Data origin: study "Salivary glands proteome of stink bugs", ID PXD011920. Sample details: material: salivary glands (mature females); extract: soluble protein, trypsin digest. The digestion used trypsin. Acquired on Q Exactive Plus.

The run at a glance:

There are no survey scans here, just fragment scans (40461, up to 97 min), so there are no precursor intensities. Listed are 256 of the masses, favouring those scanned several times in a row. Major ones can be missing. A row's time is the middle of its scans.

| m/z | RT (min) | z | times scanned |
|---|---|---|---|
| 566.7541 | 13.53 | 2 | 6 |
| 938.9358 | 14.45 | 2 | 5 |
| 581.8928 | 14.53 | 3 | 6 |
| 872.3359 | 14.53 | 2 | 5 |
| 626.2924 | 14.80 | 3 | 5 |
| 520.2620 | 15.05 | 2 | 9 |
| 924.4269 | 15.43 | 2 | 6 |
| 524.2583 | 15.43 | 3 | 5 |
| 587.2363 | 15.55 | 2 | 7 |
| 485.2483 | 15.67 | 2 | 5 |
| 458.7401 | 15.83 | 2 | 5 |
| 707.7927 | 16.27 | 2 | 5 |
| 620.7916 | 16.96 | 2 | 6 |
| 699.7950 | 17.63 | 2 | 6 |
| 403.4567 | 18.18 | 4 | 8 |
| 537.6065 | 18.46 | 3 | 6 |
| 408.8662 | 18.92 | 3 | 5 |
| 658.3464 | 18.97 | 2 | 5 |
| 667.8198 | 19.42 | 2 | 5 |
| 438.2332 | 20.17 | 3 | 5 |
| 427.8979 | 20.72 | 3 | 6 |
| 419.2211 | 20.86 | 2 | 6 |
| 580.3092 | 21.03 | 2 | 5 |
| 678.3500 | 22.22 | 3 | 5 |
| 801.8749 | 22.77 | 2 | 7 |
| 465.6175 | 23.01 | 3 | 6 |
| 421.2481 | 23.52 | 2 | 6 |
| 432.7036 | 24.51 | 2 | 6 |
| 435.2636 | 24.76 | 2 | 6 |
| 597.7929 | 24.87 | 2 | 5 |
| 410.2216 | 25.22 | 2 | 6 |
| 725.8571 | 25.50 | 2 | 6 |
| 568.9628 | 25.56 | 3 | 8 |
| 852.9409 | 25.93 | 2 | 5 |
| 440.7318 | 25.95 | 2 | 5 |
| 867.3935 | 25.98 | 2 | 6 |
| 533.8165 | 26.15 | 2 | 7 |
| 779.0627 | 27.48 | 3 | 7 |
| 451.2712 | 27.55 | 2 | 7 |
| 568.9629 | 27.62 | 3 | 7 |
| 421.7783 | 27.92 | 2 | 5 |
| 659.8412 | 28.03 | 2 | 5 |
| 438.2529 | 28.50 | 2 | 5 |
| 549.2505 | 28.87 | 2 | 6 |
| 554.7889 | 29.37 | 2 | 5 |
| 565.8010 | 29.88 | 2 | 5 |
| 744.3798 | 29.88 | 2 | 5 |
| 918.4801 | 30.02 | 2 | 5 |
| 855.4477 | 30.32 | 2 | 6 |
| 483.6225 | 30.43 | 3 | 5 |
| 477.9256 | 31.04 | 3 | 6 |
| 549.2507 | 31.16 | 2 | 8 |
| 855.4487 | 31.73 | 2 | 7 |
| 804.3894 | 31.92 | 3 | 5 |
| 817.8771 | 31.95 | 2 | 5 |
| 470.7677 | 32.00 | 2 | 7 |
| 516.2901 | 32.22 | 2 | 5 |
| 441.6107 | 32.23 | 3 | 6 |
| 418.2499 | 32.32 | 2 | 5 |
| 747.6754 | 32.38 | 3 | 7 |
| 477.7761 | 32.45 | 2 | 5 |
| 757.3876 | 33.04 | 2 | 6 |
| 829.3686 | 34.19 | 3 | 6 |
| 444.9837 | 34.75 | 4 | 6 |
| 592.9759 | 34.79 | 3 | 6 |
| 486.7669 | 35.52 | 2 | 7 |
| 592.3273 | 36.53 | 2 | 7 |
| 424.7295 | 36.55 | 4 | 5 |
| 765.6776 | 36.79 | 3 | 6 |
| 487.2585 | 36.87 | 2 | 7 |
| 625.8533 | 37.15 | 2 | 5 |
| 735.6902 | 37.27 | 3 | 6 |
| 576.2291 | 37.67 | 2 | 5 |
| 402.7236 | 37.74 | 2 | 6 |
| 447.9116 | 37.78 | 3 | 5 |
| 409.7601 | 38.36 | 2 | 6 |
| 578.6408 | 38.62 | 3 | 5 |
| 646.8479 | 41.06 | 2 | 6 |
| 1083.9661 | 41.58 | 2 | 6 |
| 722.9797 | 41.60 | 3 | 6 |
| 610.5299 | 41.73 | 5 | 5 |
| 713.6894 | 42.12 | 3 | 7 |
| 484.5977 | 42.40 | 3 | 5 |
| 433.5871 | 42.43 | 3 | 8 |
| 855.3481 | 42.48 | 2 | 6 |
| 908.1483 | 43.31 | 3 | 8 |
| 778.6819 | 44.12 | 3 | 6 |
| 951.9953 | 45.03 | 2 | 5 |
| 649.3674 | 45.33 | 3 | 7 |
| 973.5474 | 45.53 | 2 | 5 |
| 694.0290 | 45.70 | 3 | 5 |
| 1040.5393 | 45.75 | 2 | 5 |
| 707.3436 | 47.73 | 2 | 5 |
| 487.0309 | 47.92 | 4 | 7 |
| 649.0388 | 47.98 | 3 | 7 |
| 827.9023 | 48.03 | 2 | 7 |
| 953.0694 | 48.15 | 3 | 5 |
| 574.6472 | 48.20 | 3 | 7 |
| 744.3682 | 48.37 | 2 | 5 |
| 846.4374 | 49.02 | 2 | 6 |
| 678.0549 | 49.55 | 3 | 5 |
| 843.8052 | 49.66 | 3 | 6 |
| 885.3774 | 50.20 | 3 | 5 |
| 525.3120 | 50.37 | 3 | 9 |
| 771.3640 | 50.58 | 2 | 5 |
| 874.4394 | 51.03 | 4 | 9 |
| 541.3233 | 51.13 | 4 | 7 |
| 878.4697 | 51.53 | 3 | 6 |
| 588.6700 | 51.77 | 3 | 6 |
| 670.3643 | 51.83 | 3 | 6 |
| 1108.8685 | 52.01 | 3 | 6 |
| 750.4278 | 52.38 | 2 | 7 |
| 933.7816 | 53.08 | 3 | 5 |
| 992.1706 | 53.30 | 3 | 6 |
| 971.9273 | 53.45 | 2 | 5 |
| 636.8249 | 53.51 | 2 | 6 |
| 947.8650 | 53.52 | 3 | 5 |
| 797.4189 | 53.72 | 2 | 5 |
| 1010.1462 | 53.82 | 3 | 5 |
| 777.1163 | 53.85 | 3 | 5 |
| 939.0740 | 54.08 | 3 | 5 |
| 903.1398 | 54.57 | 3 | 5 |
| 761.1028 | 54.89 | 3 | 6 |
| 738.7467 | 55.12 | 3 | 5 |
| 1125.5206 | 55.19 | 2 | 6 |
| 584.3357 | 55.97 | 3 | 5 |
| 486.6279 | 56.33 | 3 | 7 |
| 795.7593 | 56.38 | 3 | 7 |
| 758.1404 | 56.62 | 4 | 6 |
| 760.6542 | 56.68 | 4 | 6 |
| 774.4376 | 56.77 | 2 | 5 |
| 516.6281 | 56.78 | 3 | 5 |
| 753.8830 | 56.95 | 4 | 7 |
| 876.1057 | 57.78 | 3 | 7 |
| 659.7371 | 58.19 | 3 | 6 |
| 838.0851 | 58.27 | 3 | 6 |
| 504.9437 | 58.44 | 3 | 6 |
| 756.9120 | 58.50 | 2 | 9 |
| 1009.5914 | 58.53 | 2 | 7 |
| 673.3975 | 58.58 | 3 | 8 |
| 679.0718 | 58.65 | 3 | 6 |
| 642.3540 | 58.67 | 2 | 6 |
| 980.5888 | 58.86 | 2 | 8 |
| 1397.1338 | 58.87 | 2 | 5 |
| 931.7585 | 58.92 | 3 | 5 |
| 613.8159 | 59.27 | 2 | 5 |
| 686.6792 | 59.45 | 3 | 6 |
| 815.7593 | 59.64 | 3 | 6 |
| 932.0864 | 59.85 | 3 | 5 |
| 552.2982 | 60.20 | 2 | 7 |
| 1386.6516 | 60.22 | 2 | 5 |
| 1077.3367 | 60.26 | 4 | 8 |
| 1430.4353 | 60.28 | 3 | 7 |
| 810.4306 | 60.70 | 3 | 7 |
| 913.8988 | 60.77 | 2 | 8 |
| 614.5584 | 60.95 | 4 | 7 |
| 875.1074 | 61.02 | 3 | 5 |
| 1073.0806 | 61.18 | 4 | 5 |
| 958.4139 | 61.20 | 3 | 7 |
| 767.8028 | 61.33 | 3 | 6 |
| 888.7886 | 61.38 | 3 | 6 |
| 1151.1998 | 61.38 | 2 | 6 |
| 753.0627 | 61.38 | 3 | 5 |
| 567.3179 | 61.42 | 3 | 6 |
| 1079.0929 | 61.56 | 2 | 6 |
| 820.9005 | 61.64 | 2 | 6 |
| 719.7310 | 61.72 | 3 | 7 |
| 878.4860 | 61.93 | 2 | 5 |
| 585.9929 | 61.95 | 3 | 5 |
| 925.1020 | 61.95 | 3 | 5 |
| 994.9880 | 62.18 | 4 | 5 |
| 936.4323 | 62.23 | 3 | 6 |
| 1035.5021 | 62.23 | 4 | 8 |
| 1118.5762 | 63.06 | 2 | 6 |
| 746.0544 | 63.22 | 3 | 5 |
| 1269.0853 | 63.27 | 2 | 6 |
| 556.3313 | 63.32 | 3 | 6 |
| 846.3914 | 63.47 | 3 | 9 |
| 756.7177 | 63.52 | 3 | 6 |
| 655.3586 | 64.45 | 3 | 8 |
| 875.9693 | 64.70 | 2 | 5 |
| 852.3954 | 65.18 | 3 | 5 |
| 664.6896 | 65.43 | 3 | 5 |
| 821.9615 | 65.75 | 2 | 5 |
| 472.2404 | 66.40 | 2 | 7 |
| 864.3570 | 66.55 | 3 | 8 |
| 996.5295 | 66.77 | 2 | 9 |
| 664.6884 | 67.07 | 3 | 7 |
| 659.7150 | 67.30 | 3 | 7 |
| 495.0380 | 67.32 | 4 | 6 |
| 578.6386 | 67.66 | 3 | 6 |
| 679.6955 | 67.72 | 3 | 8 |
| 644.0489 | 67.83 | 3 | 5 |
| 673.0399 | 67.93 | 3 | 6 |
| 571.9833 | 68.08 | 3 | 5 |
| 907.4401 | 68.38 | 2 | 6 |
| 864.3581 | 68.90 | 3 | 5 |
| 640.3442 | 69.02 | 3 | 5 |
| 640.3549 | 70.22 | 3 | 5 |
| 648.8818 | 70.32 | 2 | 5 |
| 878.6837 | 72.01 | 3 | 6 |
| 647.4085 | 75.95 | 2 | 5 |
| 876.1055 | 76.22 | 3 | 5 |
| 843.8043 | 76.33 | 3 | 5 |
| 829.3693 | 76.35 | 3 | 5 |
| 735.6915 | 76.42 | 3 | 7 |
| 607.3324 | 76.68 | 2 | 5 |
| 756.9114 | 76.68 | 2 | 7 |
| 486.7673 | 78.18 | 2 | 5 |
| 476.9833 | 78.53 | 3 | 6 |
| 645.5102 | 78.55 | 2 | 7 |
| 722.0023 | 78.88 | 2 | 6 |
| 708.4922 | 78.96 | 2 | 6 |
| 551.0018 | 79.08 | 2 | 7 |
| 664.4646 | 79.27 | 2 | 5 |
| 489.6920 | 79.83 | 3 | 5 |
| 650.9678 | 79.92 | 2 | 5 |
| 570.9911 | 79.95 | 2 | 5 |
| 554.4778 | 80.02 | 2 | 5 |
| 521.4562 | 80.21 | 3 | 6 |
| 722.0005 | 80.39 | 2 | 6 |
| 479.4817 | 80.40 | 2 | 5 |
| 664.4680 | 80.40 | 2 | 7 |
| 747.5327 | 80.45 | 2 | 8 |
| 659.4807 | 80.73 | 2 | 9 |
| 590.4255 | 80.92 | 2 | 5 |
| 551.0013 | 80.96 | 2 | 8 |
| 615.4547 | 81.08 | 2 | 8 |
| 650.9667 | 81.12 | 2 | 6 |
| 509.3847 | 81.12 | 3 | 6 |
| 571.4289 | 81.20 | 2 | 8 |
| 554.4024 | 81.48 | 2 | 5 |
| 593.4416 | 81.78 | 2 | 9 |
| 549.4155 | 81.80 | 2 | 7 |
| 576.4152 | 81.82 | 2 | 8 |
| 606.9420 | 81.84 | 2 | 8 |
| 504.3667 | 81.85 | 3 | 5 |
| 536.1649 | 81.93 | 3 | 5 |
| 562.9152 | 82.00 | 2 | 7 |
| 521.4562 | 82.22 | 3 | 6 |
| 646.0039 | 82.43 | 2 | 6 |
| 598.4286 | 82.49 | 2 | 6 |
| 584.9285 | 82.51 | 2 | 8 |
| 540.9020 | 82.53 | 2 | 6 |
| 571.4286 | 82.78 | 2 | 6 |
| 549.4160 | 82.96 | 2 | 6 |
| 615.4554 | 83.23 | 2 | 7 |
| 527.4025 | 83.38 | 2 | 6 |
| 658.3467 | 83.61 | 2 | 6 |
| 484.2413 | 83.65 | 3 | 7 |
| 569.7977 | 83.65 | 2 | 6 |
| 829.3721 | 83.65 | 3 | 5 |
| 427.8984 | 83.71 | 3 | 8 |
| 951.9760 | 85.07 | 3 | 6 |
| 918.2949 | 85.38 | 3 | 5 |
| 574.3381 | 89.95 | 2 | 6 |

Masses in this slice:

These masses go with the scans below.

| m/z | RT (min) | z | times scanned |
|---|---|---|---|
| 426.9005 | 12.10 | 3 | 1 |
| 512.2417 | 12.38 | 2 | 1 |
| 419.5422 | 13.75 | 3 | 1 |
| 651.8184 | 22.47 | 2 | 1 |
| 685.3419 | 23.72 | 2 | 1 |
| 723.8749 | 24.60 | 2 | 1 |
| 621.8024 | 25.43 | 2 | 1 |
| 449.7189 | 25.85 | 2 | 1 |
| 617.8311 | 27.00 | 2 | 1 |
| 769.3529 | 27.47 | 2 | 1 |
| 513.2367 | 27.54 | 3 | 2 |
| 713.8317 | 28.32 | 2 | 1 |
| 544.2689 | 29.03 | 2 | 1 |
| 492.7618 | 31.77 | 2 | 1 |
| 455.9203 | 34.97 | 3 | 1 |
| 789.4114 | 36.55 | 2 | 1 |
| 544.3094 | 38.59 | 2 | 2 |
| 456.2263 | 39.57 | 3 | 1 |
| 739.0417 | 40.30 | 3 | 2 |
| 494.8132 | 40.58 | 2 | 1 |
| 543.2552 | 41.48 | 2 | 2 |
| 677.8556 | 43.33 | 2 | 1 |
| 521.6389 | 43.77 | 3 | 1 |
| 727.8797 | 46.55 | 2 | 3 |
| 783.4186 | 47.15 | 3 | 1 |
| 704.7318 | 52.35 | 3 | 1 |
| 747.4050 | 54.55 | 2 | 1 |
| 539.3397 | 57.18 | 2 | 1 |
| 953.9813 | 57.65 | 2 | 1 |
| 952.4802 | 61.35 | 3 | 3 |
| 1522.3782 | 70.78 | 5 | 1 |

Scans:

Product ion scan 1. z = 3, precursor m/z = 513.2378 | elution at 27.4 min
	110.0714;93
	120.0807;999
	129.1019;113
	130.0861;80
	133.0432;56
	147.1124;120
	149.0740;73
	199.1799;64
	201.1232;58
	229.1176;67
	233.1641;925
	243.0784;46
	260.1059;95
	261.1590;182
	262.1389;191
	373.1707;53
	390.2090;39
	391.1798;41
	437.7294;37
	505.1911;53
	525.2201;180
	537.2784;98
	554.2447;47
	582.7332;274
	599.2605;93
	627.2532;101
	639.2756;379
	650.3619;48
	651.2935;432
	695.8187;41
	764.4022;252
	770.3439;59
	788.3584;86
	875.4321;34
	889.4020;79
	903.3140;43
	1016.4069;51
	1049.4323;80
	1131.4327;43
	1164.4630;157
Candidates, best first:
1. FIIDC(cam)THPYEDK (prob. 99%)
Peak annotations:
ion	m/z
H immonium	110.0714
F immonium	120.0807
y1-H2O	129.1019
y1-NH3	130.0861
C(cam) immonium	133.0432
y1	147.1124
int(ID-CO)	201.1232
int(ID)	229.1176
a2	233.1641
b2	261.1590
y2	262.1389
y3-H2O	373.1707
y3	391.1798
int(PYED)	505.1911
y8^2	525.2201
y4	554.2447
y9^2	582.7332
y10^2	639.2756
y5	651.2935
y11^2	695.8187
y6-H2O	770.3439
y6	788.3584
y7	889.4020
y8	1049.4323
y9	1164.4630

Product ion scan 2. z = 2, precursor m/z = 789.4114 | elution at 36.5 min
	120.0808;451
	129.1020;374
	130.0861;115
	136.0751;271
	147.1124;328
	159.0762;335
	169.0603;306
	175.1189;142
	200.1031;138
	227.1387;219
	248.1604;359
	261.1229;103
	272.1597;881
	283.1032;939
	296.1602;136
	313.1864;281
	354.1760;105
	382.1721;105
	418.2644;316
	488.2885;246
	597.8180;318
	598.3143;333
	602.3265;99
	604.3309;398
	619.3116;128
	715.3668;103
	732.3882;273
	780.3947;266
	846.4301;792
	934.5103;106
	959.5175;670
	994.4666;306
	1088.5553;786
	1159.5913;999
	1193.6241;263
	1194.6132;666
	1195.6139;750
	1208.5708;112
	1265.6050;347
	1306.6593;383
Candidates, best first:
1. SALFAEINQGEGITK (prob. 99%)
Peak annotations:
ion	m/z
F immonium	120.0808
y1-H2O	129.1020
y1-NH3	130.0861
y1	147.1124
b2	159.0762
y2	248.1604
b3	272.1597
y4	418.2644
y6	604.3309
b6	619.3116
y7-NH3	715.3668
b7	732.3882
b8	846.4301
y9	959.5175
y10	1088.5553
y11	1159.5913
y12	1306.6593

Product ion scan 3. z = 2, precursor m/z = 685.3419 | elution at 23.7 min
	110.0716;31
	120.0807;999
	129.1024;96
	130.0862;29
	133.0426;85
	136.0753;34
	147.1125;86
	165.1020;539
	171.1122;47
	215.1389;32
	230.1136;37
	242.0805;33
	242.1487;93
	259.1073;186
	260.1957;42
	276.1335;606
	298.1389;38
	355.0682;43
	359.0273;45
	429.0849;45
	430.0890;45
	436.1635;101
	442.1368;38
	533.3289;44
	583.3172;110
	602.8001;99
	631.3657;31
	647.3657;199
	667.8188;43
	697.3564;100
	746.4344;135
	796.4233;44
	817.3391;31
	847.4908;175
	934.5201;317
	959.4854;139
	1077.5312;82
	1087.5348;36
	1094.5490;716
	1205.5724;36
Candidates, best first:
1. FQC(cam)STVNSSVLK (prob. 99%)
Peak annotations:
ion	m/z
F immonium	120.0807
y1-H2O	129.1024
y1-NH3	130.0862
C(cam) immonium	133.0426
y1	147.1125
b2-NH3	259.1073
y2	260.1957
b2	276.1335
b3	436.1635
y5	533.3289
y11-H2O^2	602.8001
y6	647.3657
y7	746.4344
y8	847.4908
y9	934.5201
y10-NH3	1077.5312
y10	1094.5490
b11-H2O	1205.5724

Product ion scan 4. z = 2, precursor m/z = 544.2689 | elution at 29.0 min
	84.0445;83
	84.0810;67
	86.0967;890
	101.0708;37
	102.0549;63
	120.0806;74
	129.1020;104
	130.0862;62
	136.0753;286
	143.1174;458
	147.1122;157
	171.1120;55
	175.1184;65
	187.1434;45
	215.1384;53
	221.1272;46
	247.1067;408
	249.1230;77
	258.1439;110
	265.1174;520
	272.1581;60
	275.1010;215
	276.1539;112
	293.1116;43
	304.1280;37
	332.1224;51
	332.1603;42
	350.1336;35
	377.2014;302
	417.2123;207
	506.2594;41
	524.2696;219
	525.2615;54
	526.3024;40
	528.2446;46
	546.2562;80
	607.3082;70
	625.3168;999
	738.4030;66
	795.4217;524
Candidates, best first:
1. EYGITFTEK (prob. 99%)
Peak annotations:
ion	m/z
E-H2O immonium	84.0445
K-NH3 immonium	84.0810
L/I immonium	86.0967
a1	102.0549
F immonium	120.0806
y1-H2O	129.1020
y1-NH3	130.0862
Y immonium	136.0753
int(GI-CO)	143.1174
y1	147.1122
int(GI)	171.1120
int(IT-CO)	187.1434
int(IT)	215.1384
int(TF-CO)	221.1272
int(TF)	249.1230
y2-H2O	258.1439
a2	265.1174
int(GIT)	272.1581
b2-H2O	275.1010
y2	276.1539
b2	293.1116
b3-H2O	332.1224
b3	350.1336
y3	377.2014
y4-H2O	506.2594
y4	524.2696
b5-H2O	546.2562
y5-H2O	607.3082
y5	625.3168
y6	738.4030
y7	795.4217

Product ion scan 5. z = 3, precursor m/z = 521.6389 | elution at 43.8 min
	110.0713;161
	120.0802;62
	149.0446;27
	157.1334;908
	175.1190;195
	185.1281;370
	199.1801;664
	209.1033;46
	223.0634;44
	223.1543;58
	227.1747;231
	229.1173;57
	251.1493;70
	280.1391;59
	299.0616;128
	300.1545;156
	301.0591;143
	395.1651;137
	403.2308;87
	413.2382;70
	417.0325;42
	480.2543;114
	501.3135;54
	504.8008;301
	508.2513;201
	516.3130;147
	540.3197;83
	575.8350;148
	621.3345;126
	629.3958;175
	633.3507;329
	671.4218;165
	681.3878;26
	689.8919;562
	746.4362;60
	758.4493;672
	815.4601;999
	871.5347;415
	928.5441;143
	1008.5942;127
Candidates, best first:
1. ALLDAAHISGLNVLR (prob. 99%)
Peak annotations:
ion	m/z
H immonium	110.0713
a2	157.1334
y1	175.1190
b2	185.1281
int(AH)	209.1033
int(HI-CO)	223.1543
int(LD)	229.1173
int(HI)	251.1493
int(AAH)	280.1391
int(LDA)	300.1545
int(DAAH)	395.1651
b8^2	403.2308
b4	413.2382
y4	501.3135
y9^2	504.8008
y10^2	540.3197
y11^2	575.8350
y12^2	633.3507
y6	671.4218
y13^2	689.8919
y14^2	746.4362
y7	758.4493
y8	871.5347
y9	1008.5942
Likely also present: LLGELLLDR, 2+, precursor 521.32. Ions: b2 227.1747, y4 516.3130, y5 629.3958, y7 815.4601, y8 928.5441

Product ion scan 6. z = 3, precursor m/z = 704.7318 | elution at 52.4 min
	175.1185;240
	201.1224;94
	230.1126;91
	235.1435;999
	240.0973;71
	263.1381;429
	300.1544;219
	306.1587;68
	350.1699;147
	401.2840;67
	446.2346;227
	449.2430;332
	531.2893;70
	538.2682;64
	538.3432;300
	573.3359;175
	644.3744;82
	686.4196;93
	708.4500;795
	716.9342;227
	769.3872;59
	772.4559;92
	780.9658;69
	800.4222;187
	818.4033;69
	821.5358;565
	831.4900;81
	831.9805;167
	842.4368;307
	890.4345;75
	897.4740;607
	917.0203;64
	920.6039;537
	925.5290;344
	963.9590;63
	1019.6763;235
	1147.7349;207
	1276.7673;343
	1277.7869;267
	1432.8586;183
Candidates, best first:
1. VYSTTQGVEQVVLGLHIIR (prob. 99%)
Peak annotations:
ion	m/z
y1	175.1185
int(TQ)	230.1126
a2	235.1435
b2	263.1381
b3	350.1699
y3	401.2840
y4	538.3432
y6	708.4500
y13^2	716.9342
y14-NH3^2	772.4559
y14^2	780.9658
b8-H2O	818.4033
y7	821.5358
y15^2	831.4900
y17-NH3^2	917.0203
y8	920.6039
y17^2	925.5290
y9	1019.6763
y10	1147.7349
y11	1276.7673
y13	1432.8586

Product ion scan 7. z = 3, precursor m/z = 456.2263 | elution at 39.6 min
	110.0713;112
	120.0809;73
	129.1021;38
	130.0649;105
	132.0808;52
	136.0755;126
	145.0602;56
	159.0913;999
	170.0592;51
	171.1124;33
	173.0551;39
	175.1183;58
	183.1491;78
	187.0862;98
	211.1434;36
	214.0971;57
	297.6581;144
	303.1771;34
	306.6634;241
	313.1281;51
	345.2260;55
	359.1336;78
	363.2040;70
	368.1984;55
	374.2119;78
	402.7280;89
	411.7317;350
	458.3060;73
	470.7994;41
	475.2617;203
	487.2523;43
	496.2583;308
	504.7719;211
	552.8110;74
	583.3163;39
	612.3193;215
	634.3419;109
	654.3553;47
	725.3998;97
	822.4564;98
Candidates, best first:
1. DGWWPLHTAAGR (prob. 99%)
Peak annotations:
ion	m/z
H immonium	110.0713
a2	145.0602
W immonium	159.0913
b2	173.0551
y1	175.1183
int(PL-CO)	183.1491
int(PL)	211.1434
y6-H2O^2	297.6581
y3	303.1771
y6^2	306.6634
b3	359.1336
y7^2	363.2040
y4	374.2119
y8-H2O^2	402.7280
y8^2	411.7317
y5	475.2617
y9-NH3^2	496.2583
y9^2	504.7719
y6	612.3193
y7	725.3998
y8	822.4564

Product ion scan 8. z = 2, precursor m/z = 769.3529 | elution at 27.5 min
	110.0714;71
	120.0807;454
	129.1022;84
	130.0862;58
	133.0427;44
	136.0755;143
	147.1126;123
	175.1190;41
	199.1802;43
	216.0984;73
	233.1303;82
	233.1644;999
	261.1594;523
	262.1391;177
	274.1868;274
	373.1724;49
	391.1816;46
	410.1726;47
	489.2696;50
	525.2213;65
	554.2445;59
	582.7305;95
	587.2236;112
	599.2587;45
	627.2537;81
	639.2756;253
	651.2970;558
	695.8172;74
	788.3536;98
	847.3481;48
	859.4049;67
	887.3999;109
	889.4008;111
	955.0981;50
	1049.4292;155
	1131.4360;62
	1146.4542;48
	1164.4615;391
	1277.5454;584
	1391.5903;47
Same neutral mass as scan 1, at another charge and at about the same time. The peaks in common include scan 1's y6, y7, y8, y8^2, y9, y9^2, y10^2 and y11^2.
Candidates, best first:
1. FIIDC(cam)THPYEDK (prob. 99%)
Peak annotations:
ion	m/z
H immonium	110.0714
F immonium	120.0807
y1-H2O	129.1022
y1-NH3	130.0862
C(cam) immonium	133.0427
Y immonium	136.0755
y1	147.1126
a2	233.1644
b2	261.1594
y2	262.1391
y3-H2O	373.1724
y3	391.1816
b4	489.2696
y8^2	525.2213
y4	554.2445
y9^2	582.7305
y10^2	639.2756
y5	651.2970
y11^2	695.8172
y6	788.3536
b7	887.3999
y7	889.4008
y8	1049.4292
y9-H2O	1146.4542
y9	1164.4615
y10	1277.5454
b11	1391.5903

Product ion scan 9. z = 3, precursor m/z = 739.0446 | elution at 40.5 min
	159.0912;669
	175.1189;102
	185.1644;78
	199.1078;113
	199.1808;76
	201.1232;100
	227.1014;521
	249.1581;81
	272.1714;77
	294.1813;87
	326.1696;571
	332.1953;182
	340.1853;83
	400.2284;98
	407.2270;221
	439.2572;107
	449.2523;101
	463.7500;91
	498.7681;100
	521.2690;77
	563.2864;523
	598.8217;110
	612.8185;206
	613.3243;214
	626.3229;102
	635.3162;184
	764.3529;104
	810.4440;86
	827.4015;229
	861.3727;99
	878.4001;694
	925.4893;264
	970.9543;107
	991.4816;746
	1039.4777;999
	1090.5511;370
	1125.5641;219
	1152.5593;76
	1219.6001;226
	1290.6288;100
Candidates, best first:
1. RKDPELWAEVLNENNPYK (prob. 99%)
Peak annotations:
ion	m/z
W immonium	159.0912
int(PE-CO)	199.1078
int(PE)	227.1014
int(PEL)	340.1853
b3	400.2284
y3	407.2270
b8^2	498.7681
y4	521.2690
b9^2	563.2864
b10^2	612.8185
b10^2+i	613.3243
b5	626.3229
y5	635.3162
y6	764.3529
y7-NH3	861.3727
y7	878.4001
b7	925.4893
y8	991.4816
y9	1090.5511
b9	1125.5641
y10	1219.6001
y11	1290.6288

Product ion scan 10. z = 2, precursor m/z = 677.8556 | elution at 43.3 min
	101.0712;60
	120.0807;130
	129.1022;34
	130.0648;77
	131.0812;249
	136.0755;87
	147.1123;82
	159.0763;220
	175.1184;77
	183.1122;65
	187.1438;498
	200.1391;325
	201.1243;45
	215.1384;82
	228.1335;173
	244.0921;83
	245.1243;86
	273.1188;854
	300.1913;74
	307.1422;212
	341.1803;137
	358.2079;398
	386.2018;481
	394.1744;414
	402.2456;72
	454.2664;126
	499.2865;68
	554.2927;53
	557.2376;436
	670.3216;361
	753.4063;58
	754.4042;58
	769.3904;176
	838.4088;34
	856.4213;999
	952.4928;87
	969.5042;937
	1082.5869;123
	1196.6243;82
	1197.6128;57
Candidates, best first:
1. SANIISVLYSC(cam)K (prob. 99%)
Peak annotations:
ion	m/z
y1-H2O	129.1022
a2	131.0812
Y immonium	136.0755
y1	147.1123
b2	159.0763
int(IS-H2O)	183.1122
int(NI-CO)	200.1391
int(IS)	201.1243
int(NI)	228.1335
a3	245.1243
b3	273.1188
int(ISV)	300.1913
y2	307.1422
a4	358.2079
b4	386.2018
y3	394.1744
b5	499.2865
y4	557.2376
y5	670.3216
y6	769.3904
y7-H2O	838.4088
y7	856.4213
y8	969.5042
y9	1082.5869
y10	1196.6243

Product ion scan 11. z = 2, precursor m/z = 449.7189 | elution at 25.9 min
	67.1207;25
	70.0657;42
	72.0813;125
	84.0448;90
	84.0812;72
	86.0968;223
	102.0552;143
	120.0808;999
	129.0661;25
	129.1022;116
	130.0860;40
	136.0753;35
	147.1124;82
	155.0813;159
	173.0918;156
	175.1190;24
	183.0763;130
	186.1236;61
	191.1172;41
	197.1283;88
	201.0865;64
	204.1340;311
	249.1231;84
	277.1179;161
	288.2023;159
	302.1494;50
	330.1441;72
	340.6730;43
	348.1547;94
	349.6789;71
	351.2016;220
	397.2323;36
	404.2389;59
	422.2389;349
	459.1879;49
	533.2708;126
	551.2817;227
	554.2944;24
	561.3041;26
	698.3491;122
Candidates, best first:
1. EAFEAFGK (prob. 98%)
Peak annotations:
ion	m/z
E-H2O immonium	84.0448
K-NH3 immonium	84.0812
a1	102.0552
F immonium	120.0808
y1-H2O	129.1022
y1-NH3	130.0860
y1	147.1124
a2	173.0918
b2-H2O	183.0763
y2-H2O	186.1236
b2	201.0865
y2	204.1340
int(FE-CO)	249.1231
int(FE)	277.1179
b3-H2O	330.1441
y6-H2O^2	340.6730
b3	348.1547
y6^2	349.6789
y3	351.2016
y4	422.2389
b4-H2O	459.1879
y5-H2O	533.2708
y5	551.2817
y6	698.3491

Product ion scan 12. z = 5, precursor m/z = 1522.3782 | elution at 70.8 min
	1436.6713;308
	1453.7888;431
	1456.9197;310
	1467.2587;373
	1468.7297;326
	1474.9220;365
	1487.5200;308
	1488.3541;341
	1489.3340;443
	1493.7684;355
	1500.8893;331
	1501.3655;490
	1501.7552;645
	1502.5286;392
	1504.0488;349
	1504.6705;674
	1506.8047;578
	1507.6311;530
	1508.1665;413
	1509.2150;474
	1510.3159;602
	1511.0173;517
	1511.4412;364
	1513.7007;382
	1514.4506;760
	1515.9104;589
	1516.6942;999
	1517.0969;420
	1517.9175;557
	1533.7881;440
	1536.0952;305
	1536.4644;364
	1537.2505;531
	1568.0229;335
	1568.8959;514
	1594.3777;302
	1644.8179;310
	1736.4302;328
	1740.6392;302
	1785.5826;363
Candidates, best first: not identified

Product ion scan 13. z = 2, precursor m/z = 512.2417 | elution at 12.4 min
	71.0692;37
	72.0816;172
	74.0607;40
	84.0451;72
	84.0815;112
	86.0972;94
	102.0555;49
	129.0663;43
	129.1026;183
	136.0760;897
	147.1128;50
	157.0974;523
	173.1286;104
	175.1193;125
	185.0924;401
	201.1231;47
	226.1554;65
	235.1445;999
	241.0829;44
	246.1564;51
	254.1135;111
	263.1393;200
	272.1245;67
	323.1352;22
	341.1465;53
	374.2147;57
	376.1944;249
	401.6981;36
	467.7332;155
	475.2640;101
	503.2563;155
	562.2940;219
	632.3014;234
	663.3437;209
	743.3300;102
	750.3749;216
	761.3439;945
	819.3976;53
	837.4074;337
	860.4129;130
Candidates, best first:
1. YVEEEQAR (prob. 99%)
Peak annotations:
ion	m/z
V immonium	72.0816
E-H2O immonium	84.0451
E immonium	102.0555
Y immonium	136.0760
y1	175.1193
a2	235.1445
y2	246.1564
b2	263.1393
y3	374.2147
y4	503.2563
y5	632.3014
y6-H2O	743.3300
y6	761.3439
y7	860.4129

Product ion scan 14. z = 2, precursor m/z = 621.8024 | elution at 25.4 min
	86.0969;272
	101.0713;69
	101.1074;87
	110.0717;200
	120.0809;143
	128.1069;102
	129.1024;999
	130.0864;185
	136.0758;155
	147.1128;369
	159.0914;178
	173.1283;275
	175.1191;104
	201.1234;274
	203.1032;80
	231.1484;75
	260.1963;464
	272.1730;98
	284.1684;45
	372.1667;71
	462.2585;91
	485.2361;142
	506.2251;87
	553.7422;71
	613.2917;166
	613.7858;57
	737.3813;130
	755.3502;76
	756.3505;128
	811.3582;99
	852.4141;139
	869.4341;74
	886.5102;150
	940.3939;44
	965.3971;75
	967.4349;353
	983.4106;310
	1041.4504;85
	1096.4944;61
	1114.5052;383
Candidates, best first:
1. KFDDFQSDLK (prob. 99%)
Peak annotations:
ion	m/z
L/I immonium	86.0969
Q immonium	101.0713
a1	101.1074
F immonium	120.0809
y1-H2O	129.1024
y1-NH3	130.0864
y1	147.1128
y2	260.1963
y4	462.2585
b4	506.2251
precursor-NH3^2	613.2917
y6	737.3813
y7	852.4141
b8-H2O	965.3971
y8	967.4349
b8	983.4106
b9	1096.4944
y9	1114.5052

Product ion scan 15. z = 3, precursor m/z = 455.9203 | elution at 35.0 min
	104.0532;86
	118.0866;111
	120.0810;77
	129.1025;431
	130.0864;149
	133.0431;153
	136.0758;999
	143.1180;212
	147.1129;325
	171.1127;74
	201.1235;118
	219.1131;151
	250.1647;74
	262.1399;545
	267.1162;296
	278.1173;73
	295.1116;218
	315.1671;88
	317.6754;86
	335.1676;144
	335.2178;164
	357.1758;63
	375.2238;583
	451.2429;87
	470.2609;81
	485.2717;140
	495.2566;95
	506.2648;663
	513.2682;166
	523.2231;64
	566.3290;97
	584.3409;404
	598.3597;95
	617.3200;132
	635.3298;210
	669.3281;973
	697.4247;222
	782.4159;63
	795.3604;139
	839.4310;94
Candidates, best first:
1. VKEGLGIYMLDK (prob. 99%)
Peak annotations:
ion	m/z
M immonium	104.0532
y1-H2O	129.1025
y1-NH3	130.0864
Y immonium	136.0758
int(GL-CO)	143.1180
y1	147.1129
int(GL)	171.1127
y2	262.1399
int(YM-CO)	267.1162
int(YM)	295.1116
int(KEG)	315.1671
y5^2	335.1676
int(EGLG)	357.1758
y3	375.2238
y4	506.2648
int(YMLD)	523.2231
b6-H2O	566.3290
b6	584.3409
y5	669.3281
b7	697.4247
y6	782.4159
y7	839.4310

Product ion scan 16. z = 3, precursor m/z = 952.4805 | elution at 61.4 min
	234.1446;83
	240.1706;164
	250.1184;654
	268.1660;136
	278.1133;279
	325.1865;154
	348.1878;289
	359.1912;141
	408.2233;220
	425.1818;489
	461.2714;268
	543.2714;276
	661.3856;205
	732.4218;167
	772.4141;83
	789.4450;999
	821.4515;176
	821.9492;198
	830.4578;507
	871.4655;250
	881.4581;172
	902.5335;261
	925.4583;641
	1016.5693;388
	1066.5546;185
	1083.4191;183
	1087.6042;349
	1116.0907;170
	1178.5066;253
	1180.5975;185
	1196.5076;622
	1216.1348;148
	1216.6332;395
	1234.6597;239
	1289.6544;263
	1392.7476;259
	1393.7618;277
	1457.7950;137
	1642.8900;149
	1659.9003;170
Candidates, best first: not identified

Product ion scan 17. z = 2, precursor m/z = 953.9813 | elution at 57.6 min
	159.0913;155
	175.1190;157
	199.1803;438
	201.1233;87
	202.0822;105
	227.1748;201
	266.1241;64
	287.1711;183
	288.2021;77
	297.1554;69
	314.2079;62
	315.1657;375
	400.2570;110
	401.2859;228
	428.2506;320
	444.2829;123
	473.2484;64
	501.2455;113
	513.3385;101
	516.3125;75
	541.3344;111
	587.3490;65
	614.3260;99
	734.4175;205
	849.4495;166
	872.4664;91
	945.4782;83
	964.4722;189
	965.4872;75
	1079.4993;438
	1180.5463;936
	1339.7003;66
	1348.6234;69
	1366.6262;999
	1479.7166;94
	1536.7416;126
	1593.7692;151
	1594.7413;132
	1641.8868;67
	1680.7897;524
Candidates, best first:
1. IISGGLWTDDDFADLIR (prob. 99%)
Peak annotations:
ion	m/z
W immonium	159.0913
y1	175.1190
a2	199.1803
int(IS)	201.1233
int(SGG)	202.0822
b2	227.1748
y2	288.2021
b3	314.2079
int(ISGG)	315.1657
a5	400.2570
y3	401.2859
b5	428.2506
a6	513.3385
y4	516.3125
b6	541.3344
y5	587.3490
y6	734.4175
y7	849.4495
precursor-NH3^2	945.4782
y8	964.4722
y9	1079.4993
y10	1180.5463
y11-H2O	1348.6234
y11	1366.6262
y12	1479.7166
y13	1536.7416
y14	1593.7692
y15	1680.7897

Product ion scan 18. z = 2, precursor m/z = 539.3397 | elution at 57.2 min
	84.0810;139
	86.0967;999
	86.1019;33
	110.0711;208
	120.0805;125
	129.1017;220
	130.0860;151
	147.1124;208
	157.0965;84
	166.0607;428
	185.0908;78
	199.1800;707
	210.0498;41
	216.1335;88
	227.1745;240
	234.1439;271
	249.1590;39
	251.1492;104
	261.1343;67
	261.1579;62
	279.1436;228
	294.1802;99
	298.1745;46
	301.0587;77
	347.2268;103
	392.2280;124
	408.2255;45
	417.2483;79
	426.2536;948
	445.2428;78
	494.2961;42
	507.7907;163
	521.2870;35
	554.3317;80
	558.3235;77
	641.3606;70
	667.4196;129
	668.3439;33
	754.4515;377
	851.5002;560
Candidates, best first:
1. LLPSLFLFK (prob. 99%)
Peak annotations:
ion	m/z
K-NH3 immonium	84.0810
L/I immonium	86.0967
F immonium	120.0805
y1-H2O	129.1017
y1-NH3	130.0860
y1	147.1124
int(PS-CO)	157.0965
int(PS)	185.0908
a2	199.1800
b2	227.1745
int(LF)	261.1579
y2	294.1802
int(LPS)	298.1745
int(FLF)	408.2255
y7-H2O^2	417.2483
y7^2	426.2536
int(PSLF)	445.2428
y4	554.3317
int(PSLFL)	558.3235
y5	667.4196
y6	754.4515
y7	851.5002

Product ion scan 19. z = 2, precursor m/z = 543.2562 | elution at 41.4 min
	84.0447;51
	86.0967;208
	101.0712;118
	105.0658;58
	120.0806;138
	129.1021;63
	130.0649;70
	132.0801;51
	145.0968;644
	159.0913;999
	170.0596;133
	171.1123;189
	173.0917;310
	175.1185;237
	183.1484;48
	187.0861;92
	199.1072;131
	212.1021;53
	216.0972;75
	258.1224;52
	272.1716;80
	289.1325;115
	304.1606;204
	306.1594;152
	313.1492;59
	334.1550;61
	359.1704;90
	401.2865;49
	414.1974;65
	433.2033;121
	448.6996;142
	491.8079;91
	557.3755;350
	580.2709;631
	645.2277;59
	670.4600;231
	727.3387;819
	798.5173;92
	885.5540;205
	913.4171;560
Candidates, best first:
1. TAWFFEER (prob. 99%)
Peak annotations:
ion	m/z
E-H2O immonium	84.0447
F immonium	120.0806
a2	145.0968
W immonium	159.0913
b2	173.0917
y1	175.1185
int(AW)	258.1224
y2	304.1606
int(WF-CO)	306.1594
int(WF)	334.1550
b3	359.1704
y3	433.2033
y6-NH3^2	448.6996
y4	580.2709
y5	727.3387
y6	913.4171

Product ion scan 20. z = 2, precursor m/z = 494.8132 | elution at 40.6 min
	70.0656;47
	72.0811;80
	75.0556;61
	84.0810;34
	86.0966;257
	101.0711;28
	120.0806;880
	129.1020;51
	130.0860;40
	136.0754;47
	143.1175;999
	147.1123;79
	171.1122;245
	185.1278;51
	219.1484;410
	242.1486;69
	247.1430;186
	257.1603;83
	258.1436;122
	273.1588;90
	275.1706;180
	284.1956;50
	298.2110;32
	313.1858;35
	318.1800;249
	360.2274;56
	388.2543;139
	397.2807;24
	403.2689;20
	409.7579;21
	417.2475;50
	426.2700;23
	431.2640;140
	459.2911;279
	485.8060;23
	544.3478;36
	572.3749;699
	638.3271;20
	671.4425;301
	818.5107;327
Candidates, best first:
1. GIFVIAIQK (prob. 99%)
Peak annotations:
ion	m/z
V immonium	72.0811
K-NH3 immonium	84.0810
L/I immonium	86.0966
Q immonium	101.0711
F immonium	120.0806
y1-H2O	129.1020
y1-NH3	130.0860
a2	143.1175
y1	147.1123
b2	171.1122
int(IA)	185.1278
int(FV-CO)	219.1484
int(IQ)	242.1486
int(FV)	247.1430
y2-H2O	257.1603
y2-NH3	258.1436
y2	275.1706
int(VIA)	284.1956
int(IAI)	298.2110
int(AIQ)	313.1858
b3	318.1800
int(IFV)	360.2274
y3	388.2543
int(VIAI)	397.2807
y7^2	409.7579
b4	417.2475
int(IAIQ)	426.2700
int(FVIA)	431.2640
y4	459.2911
precursor-H2O^2	485.8060
y5	572.3749
y6	671.4425
y7	818.5107

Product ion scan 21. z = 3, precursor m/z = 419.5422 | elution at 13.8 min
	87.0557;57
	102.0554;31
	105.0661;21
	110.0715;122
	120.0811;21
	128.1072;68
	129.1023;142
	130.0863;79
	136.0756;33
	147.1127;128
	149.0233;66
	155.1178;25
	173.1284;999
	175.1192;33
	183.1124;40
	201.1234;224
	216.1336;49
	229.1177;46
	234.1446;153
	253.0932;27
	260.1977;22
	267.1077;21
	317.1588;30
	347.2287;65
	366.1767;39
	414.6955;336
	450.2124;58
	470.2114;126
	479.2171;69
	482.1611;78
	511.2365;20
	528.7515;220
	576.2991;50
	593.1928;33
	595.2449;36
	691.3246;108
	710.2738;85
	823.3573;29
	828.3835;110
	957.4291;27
Candidates, best first: unidentified

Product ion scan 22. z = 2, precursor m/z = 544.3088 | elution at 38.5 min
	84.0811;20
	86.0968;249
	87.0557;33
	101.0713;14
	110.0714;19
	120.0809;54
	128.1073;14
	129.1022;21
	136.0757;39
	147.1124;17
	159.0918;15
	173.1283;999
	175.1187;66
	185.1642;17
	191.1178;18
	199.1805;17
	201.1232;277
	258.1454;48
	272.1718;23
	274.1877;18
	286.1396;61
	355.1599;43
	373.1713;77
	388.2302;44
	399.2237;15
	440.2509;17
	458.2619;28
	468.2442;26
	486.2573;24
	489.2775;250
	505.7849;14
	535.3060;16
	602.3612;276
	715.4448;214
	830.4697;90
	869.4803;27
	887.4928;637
Candidates, best first:
1. SLGDLLTNVR (prob. 99%)
Peak annotations:
ion	m/z
L/I immonium	86.0968
N immonium	87.0557
a2	173.1283
y1	175.1187
b2	201.1232
b3	258.1454
y2	274.1877
int(LGD)	286.1396
b4-H2O	355.1599
b4	373.1713
y3	388.2302
int(LGDL)	399.2237
a5	458.2619
b5-H2O	468.2442
b5	486.2573
y4	489.2775
precursor-H2O^2	535.3060
y5	602.3612
y6	715.4448
y7	830.4697
y8-H2O	869.4803
y8	887.4928

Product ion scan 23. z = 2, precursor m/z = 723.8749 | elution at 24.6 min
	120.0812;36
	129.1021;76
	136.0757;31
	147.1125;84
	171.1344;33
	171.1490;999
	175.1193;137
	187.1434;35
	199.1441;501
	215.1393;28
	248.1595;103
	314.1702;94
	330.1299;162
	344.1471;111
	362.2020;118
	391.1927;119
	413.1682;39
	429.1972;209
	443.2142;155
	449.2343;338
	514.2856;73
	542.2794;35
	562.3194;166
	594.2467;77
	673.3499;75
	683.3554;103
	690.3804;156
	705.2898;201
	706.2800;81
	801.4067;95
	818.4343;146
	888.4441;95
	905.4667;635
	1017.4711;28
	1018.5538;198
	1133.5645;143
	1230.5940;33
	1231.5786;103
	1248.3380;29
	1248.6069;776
Candidates, best first:
1. VVDDLSQQLSNTK (prob. 99%)
Peak annotations:
ion	m/z
y1-H2O	129.1021
y1	147.1125
a2	171.1490
b2	199.1441
y2	248.1595
b3	314.1702
int(VDD)	330.1299
int(DDL)	344.1471
y3	362.2020
b4	429.1972
int(VDDL)	443.2142
y4	449.2343
a5	514.2856
b5	542.2794
y5	562.3194
y6-NH3	673.3499
y6	690.3804
y7-NH3	801.4067
y7	818.4343
y8-NH3	888.4441
y8	905.4667
y9	1018.5538
y10	1133.5645
y11-H2O	1230.5940
y11-NH3	1231.5786
y11	1248.6069

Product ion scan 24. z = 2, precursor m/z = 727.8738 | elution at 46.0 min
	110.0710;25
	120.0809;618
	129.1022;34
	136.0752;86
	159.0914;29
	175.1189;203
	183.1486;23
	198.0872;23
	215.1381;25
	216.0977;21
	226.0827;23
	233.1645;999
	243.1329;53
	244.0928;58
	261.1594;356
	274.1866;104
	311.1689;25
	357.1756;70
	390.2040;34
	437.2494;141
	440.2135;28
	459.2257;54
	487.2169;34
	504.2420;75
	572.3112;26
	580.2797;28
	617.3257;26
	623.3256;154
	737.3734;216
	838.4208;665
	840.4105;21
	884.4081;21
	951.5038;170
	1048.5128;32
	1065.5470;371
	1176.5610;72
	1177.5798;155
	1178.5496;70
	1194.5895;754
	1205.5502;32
Candidates, best first:
1. FIENLTNWYVR (prob. 99%)
Peak annotations:
ion	m/z
F immonium	120.0809
Y immonium	136.0752
W immonium	159.0914
y1	175.1189
int(TN-H2O)	198.0872
int(LT)	215.1381
int(TN)	216.0977
int(EN-H2O)	226.0827
a2	233.1645
int(IE)	243.1329
int(EN)	244.0928
b2	261.1594
y2	274.1866
int(IEN)	357.1756
b3	390.2040
y3	437.2494
b4-NH3	487.2169
b4	504.2420
b5	617.3257
y4	623.3256
y5	737.3734
y6	838.4208
y7	951.5038
y8-NH3	1048.5128
y8	1065.5470
y9	1194.5895

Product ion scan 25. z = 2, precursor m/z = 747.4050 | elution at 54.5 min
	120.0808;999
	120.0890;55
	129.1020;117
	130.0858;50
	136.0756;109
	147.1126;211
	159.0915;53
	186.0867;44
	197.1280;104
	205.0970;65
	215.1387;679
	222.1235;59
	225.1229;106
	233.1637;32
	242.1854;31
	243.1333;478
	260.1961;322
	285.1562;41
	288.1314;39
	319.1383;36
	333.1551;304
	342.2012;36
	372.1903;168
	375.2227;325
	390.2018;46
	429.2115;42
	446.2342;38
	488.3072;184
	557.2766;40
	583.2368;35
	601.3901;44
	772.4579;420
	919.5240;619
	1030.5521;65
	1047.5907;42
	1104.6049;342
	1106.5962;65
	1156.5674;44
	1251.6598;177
Candidates, best first:
1. ELFGQFGNIIDLK (prob. 99%)
Peak annotations:
ion	m/z
F immonium	120.0808
y1-H2O	129.1020
y1-NH3	130.0858
y1	147.1126
int(GQ)	186.0867
int(FG)	205.0970
a2	215.1387
b2-H2O	225.1229
y2-H2O	242.1854
b2	243.1333
y2	260.1961
int(GNI)	285.1562
int(FGN)	319.1383
int(FGQ)	333.1551
int(IID)	342.2012
b3-H2O	372.1903
y3	375.2227
b3	390.2018
b4-H2O	429.2115
y4	488.3072
b5-H2O	557.2766
y5	601.3901
y7	772.4579
y8	919.5240
y9-NH3	1030.5521
y9	1047.5907
y10	1104.6049
y11	1251.6598

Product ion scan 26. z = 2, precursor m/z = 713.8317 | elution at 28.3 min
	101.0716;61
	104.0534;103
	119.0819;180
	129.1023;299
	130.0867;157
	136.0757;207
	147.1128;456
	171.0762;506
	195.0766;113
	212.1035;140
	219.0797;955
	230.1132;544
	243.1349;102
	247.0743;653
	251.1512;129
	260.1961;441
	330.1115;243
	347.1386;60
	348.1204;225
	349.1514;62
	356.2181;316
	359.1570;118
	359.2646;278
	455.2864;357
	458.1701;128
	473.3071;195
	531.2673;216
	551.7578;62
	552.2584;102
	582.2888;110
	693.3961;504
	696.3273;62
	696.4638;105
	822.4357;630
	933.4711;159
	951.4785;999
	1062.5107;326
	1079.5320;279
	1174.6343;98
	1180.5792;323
Candidates, best first:
1. DMTQEEGYNVLK (prob. 99%)
Peak annotations:
ion	m/z
Q immonium	101.0716
M immonium	104.0534
y1-H2O	129.1023
y1-NH3	130.0867
Y immonium	136.0757
y1	147.1128
int(TQ-H2O)	212.1035
a2	219.0797
int(TQ)	230.1132
b2	247.0743
y2	260.1961
b3-H2O	330.1115
b3	348.1204
int(TQE)	359.1570
y3	359.2646
b4-H2O	458.1701
y4	473.3071
y9-H2O^2	531.2673
y10-NH3^2	582.2888
y6	693.3961
y7	822.4357
y8-H2O	933.4711
y8	951.4785
y9-NH3	1062.5107
y9	1079.5320
y10	1180.5792

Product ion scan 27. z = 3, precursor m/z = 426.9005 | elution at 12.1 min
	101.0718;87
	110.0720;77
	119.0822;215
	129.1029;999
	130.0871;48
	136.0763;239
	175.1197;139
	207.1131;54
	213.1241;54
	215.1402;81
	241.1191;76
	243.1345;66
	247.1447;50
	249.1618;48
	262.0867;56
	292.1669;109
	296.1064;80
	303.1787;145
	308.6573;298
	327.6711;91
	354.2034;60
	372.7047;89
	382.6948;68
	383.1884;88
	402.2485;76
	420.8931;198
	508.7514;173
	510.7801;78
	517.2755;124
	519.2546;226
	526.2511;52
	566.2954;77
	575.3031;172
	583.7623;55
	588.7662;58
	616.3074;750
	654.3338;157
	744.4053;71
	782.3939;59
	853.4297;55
Candidates, best first:
1. KEIYKPSEQR isolated at M+1 (prob. 99%)
Peak annotations:
ion	m/z
Q immonium	101.0718
Y immonium	136.0763
y1	175.1197
int(EI-CO)	215.1402
b2-NH3	241.1191
int(EI)	243.1345
int(YK)	292.1669
y2	303.1787
y5^2	308.6573
b3-NH3	354.2034
y6^2	372.7047
precursor-NH3^3	420.8931
y8^2	510.7801
y4	519.2546
y9-H2O^2	566.2954
y9^2	575.3031
y5	616.3074
y6	744.4053

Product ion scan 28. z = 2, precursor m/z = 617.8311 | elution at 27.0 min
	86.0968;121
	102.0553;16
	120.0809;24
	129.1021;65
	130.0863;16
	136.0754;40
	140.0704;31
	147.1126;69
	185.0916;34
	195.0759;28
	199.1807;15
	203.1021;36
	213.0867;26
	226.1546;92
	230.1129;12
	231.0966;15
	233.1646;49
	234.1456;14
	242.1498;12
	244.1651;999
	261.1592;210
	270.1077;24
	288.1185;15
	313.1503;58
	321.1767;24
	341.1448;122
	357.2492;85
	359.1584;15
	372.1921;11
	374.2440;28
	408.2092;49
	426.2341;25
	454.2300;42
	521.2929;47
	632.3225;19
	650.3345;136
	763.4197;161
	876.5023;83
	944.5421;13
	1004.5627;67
Candidates, best first:
1. ETGALIEISSSK (prob. 99%)
Peak annotations:
ion	m/z
L/I immonium	86.0968
a1	102.0553
y1-H2O	129.1021
y1-NH3	130.0863
y1	147.1126
a2	203.1021
b2-H2O	213.0867
int(TGA)	230.1129
b2	231.0966
y2	234.1456
int(GAL)	242.1498
b3-H2O	270.1077
b3	288.1185
y3	321.1767
b4-H2O	341.1448
b4	359.1584
y4	408.2092
b5-H2O	454.2300
y5	521.2929
y6-H2O	632.3225
y6	650.3345
y7	763.4197
y8	876.5023
y10	1004.5627

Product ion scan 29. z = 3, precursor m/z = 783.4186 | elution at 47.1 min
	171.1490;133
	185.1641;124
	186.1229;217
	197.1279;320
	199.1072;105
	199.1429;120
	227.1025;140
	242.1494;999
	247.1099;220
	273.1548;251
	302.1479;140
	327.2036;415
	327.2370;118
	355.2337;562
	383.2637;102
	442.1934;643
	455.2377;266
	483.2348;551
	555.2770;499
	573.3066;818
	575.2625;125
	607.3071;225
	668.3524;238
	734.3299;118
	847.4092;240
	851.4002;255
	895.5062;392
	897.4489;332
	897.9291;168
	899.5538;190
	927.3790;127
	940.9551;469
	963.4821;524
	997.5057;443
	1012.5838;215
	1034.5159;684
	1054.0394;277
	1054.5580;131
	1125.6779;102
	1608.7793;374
Candidates, best first:
1. AAVLISGKPGC(cam)FIAGADISMLEK (prob. 90%)
Peak annotations:
ion	m/z
int(GK)	186.1229
b3	242.1494
int(SGK)	273.1548
a4	327.2370
b4	355.2337
int(PGC(cam)FI)	575.2625
y5	607.3071
y17^2	897.4489
y18^2	940.9551
y9	963.4821
y19^2	997.5057
y10	1034.5159
y20^2	1054.0394
b11	1054.5580
y15	1608.7793

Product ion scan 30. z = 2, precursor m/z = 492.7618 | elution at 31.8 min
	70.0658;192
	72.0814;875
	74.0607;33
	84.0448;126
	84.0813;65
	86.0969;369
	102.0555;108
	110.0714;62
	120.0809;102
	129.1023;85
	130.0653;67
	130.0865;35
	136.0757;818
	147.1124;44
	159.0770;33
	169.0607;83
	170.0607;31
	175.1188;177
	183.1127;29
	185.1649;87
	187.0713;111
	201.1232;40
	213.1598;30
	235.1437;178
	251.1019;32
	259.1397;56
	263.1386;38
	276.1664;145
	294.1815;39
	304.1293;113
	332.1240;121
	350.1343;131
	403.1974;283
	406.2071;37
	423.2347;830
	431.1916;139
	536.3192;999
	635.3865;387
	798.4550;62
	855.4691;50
Candidates, best first:
1. EGYVIFTR (prob. 99%)
Peak annotations:
ion	m/z
V immonium	72.0814
T immonium	74.0607
E-H2O immonium	84.0448
L/I immonium	86.0969
a1	102.0555
F immonium	120.0809
Y immonium	136.0757
a2	159.0770
b2-H2O	169.0607
y1	175.1188
int(VI-CO)	185.1649
b2	187.0713
int(VI)	213.1598
int(YV-CO)	235.1437
y2-NH3	259.1397
int(YV)	263.1386
y2	276.1664
b3-H2O	332.1240
b3	350.1343
y3-NH3	406.2071
y3	423.2347
b4-H2O	431.1916
y4	536.3192
y5	635.3865
y6	798.4550
y7	855.4691

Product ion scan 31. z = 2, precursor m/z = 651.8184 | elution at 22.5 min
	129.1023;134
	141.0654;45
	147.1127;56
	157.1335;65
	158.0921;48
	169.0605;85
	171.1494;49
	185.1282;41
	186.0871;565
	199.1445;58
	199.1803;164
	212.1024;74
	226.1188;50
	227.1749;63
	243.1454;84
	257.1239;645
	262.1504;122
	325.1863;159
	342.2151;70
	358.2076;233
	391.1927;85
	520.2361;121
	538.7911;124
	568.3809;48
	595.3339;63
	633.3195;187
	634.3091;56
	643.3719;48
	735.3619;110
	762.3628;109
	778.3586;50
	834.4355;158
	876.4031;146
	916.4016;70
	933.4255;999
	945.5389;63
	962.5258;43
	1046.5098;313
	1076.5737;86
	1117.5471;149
Candidates, best first:
1. ANALGNELEESR (prob. 99%)
Peak annotations:
ion	m/z
int(AL-CO)	157.1335
a2	158.0921
b2-NH3	169.0605
int(AL)	185.1282
b2	186.0871
b3	257.1239
y2	262.1504
y3	391.1927
y4	520.2361
y5	633.3195
y6	762.3628
y7	876.4031
y8-NH3	916.4016
y8	933.4255
y9	1046.5098
y10	1117.5471

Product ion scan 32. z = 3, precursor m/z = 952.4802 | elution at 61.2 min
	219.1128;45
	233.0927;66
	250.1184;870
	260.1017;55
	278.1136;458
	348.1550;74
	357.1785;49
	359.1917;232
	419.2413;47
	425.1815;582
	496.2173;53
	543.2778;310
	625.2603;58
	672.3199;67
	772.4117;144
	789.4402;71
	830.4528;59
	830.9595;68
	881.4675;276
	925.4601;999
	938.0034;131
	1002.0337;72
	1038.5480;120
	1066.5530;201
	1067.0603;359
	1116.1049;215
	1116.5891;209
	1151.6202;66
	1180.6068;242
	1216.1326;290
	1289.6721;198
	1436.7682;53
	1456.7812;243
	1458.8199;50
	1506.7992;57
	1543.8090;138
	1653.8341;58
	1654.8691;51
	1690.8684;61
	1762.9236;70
Candidates, best first: no confident match

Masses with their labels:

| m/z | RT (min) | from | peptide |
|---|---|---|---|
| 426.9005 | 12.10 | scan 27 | KEIYKPSEQR isolated at M+1 |
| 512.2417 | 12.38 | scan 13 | YVEEEQAR |
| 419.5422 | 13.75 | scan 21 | unlabelled |
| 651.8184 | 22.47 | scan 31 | ANALGNELEESR |
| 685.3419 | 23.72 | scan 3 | FQC(cam)STVNSSVLK |
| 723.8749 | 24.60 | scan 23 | VVDDLSQQLSNTK |
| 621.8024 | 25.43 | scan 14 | KFDDFQSDLK |
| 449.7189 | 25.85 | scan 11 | EAFEAFGK |
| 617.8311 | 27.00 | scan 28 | ETGALIEISSSK |
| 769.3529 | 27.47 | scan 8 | FIIDC(cam)THPYEDK |
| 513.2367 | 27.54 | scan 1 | FIIDC(cam)THPYEDK |
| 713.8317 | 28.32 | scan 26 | DMTQEEGYNVLK |
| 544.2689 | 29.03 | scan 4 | EYGITFTEK |
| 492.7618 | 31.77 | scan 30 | EGYVIFTR |
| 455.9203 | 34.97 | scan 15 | VKEGLGIYMLDK |
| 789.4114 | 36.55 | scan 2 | SALFAEINQGEGITK |
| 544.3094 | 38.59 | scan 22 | SLGDLLTNVR |
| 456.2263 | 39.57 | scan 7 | DGWWPLHTAAGR |
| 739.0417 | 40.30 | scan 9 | RKDPELWAEVLNENNPYK |
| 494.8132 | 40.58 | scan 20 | GIFVIAIQK |
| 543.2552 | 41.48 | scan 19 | TAWFFEER |
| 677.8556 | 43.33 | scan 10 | SANIISVLYSC(cam)K |
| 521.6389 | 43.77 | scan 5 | ALLDAAHISGLNVLR |
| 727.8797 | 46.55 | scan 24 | FIENLTNWYVR |
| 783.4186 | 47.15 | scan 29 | AAVLISGKPGC(cam)FIAGADISMLEK |
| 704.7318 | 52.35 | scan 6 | VYSTTQGVEQVVLGLHIIR |
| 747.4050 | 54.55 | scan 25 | ELFGQFGNIIDLK |
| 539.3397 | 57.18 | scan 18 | LLPSLFLFK |
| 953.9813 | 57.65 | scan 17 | IISGGLWTDDDFADLIR |
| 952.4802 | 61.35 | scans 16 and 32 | unlabelled |
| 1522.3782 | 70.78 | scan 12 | unlabelled |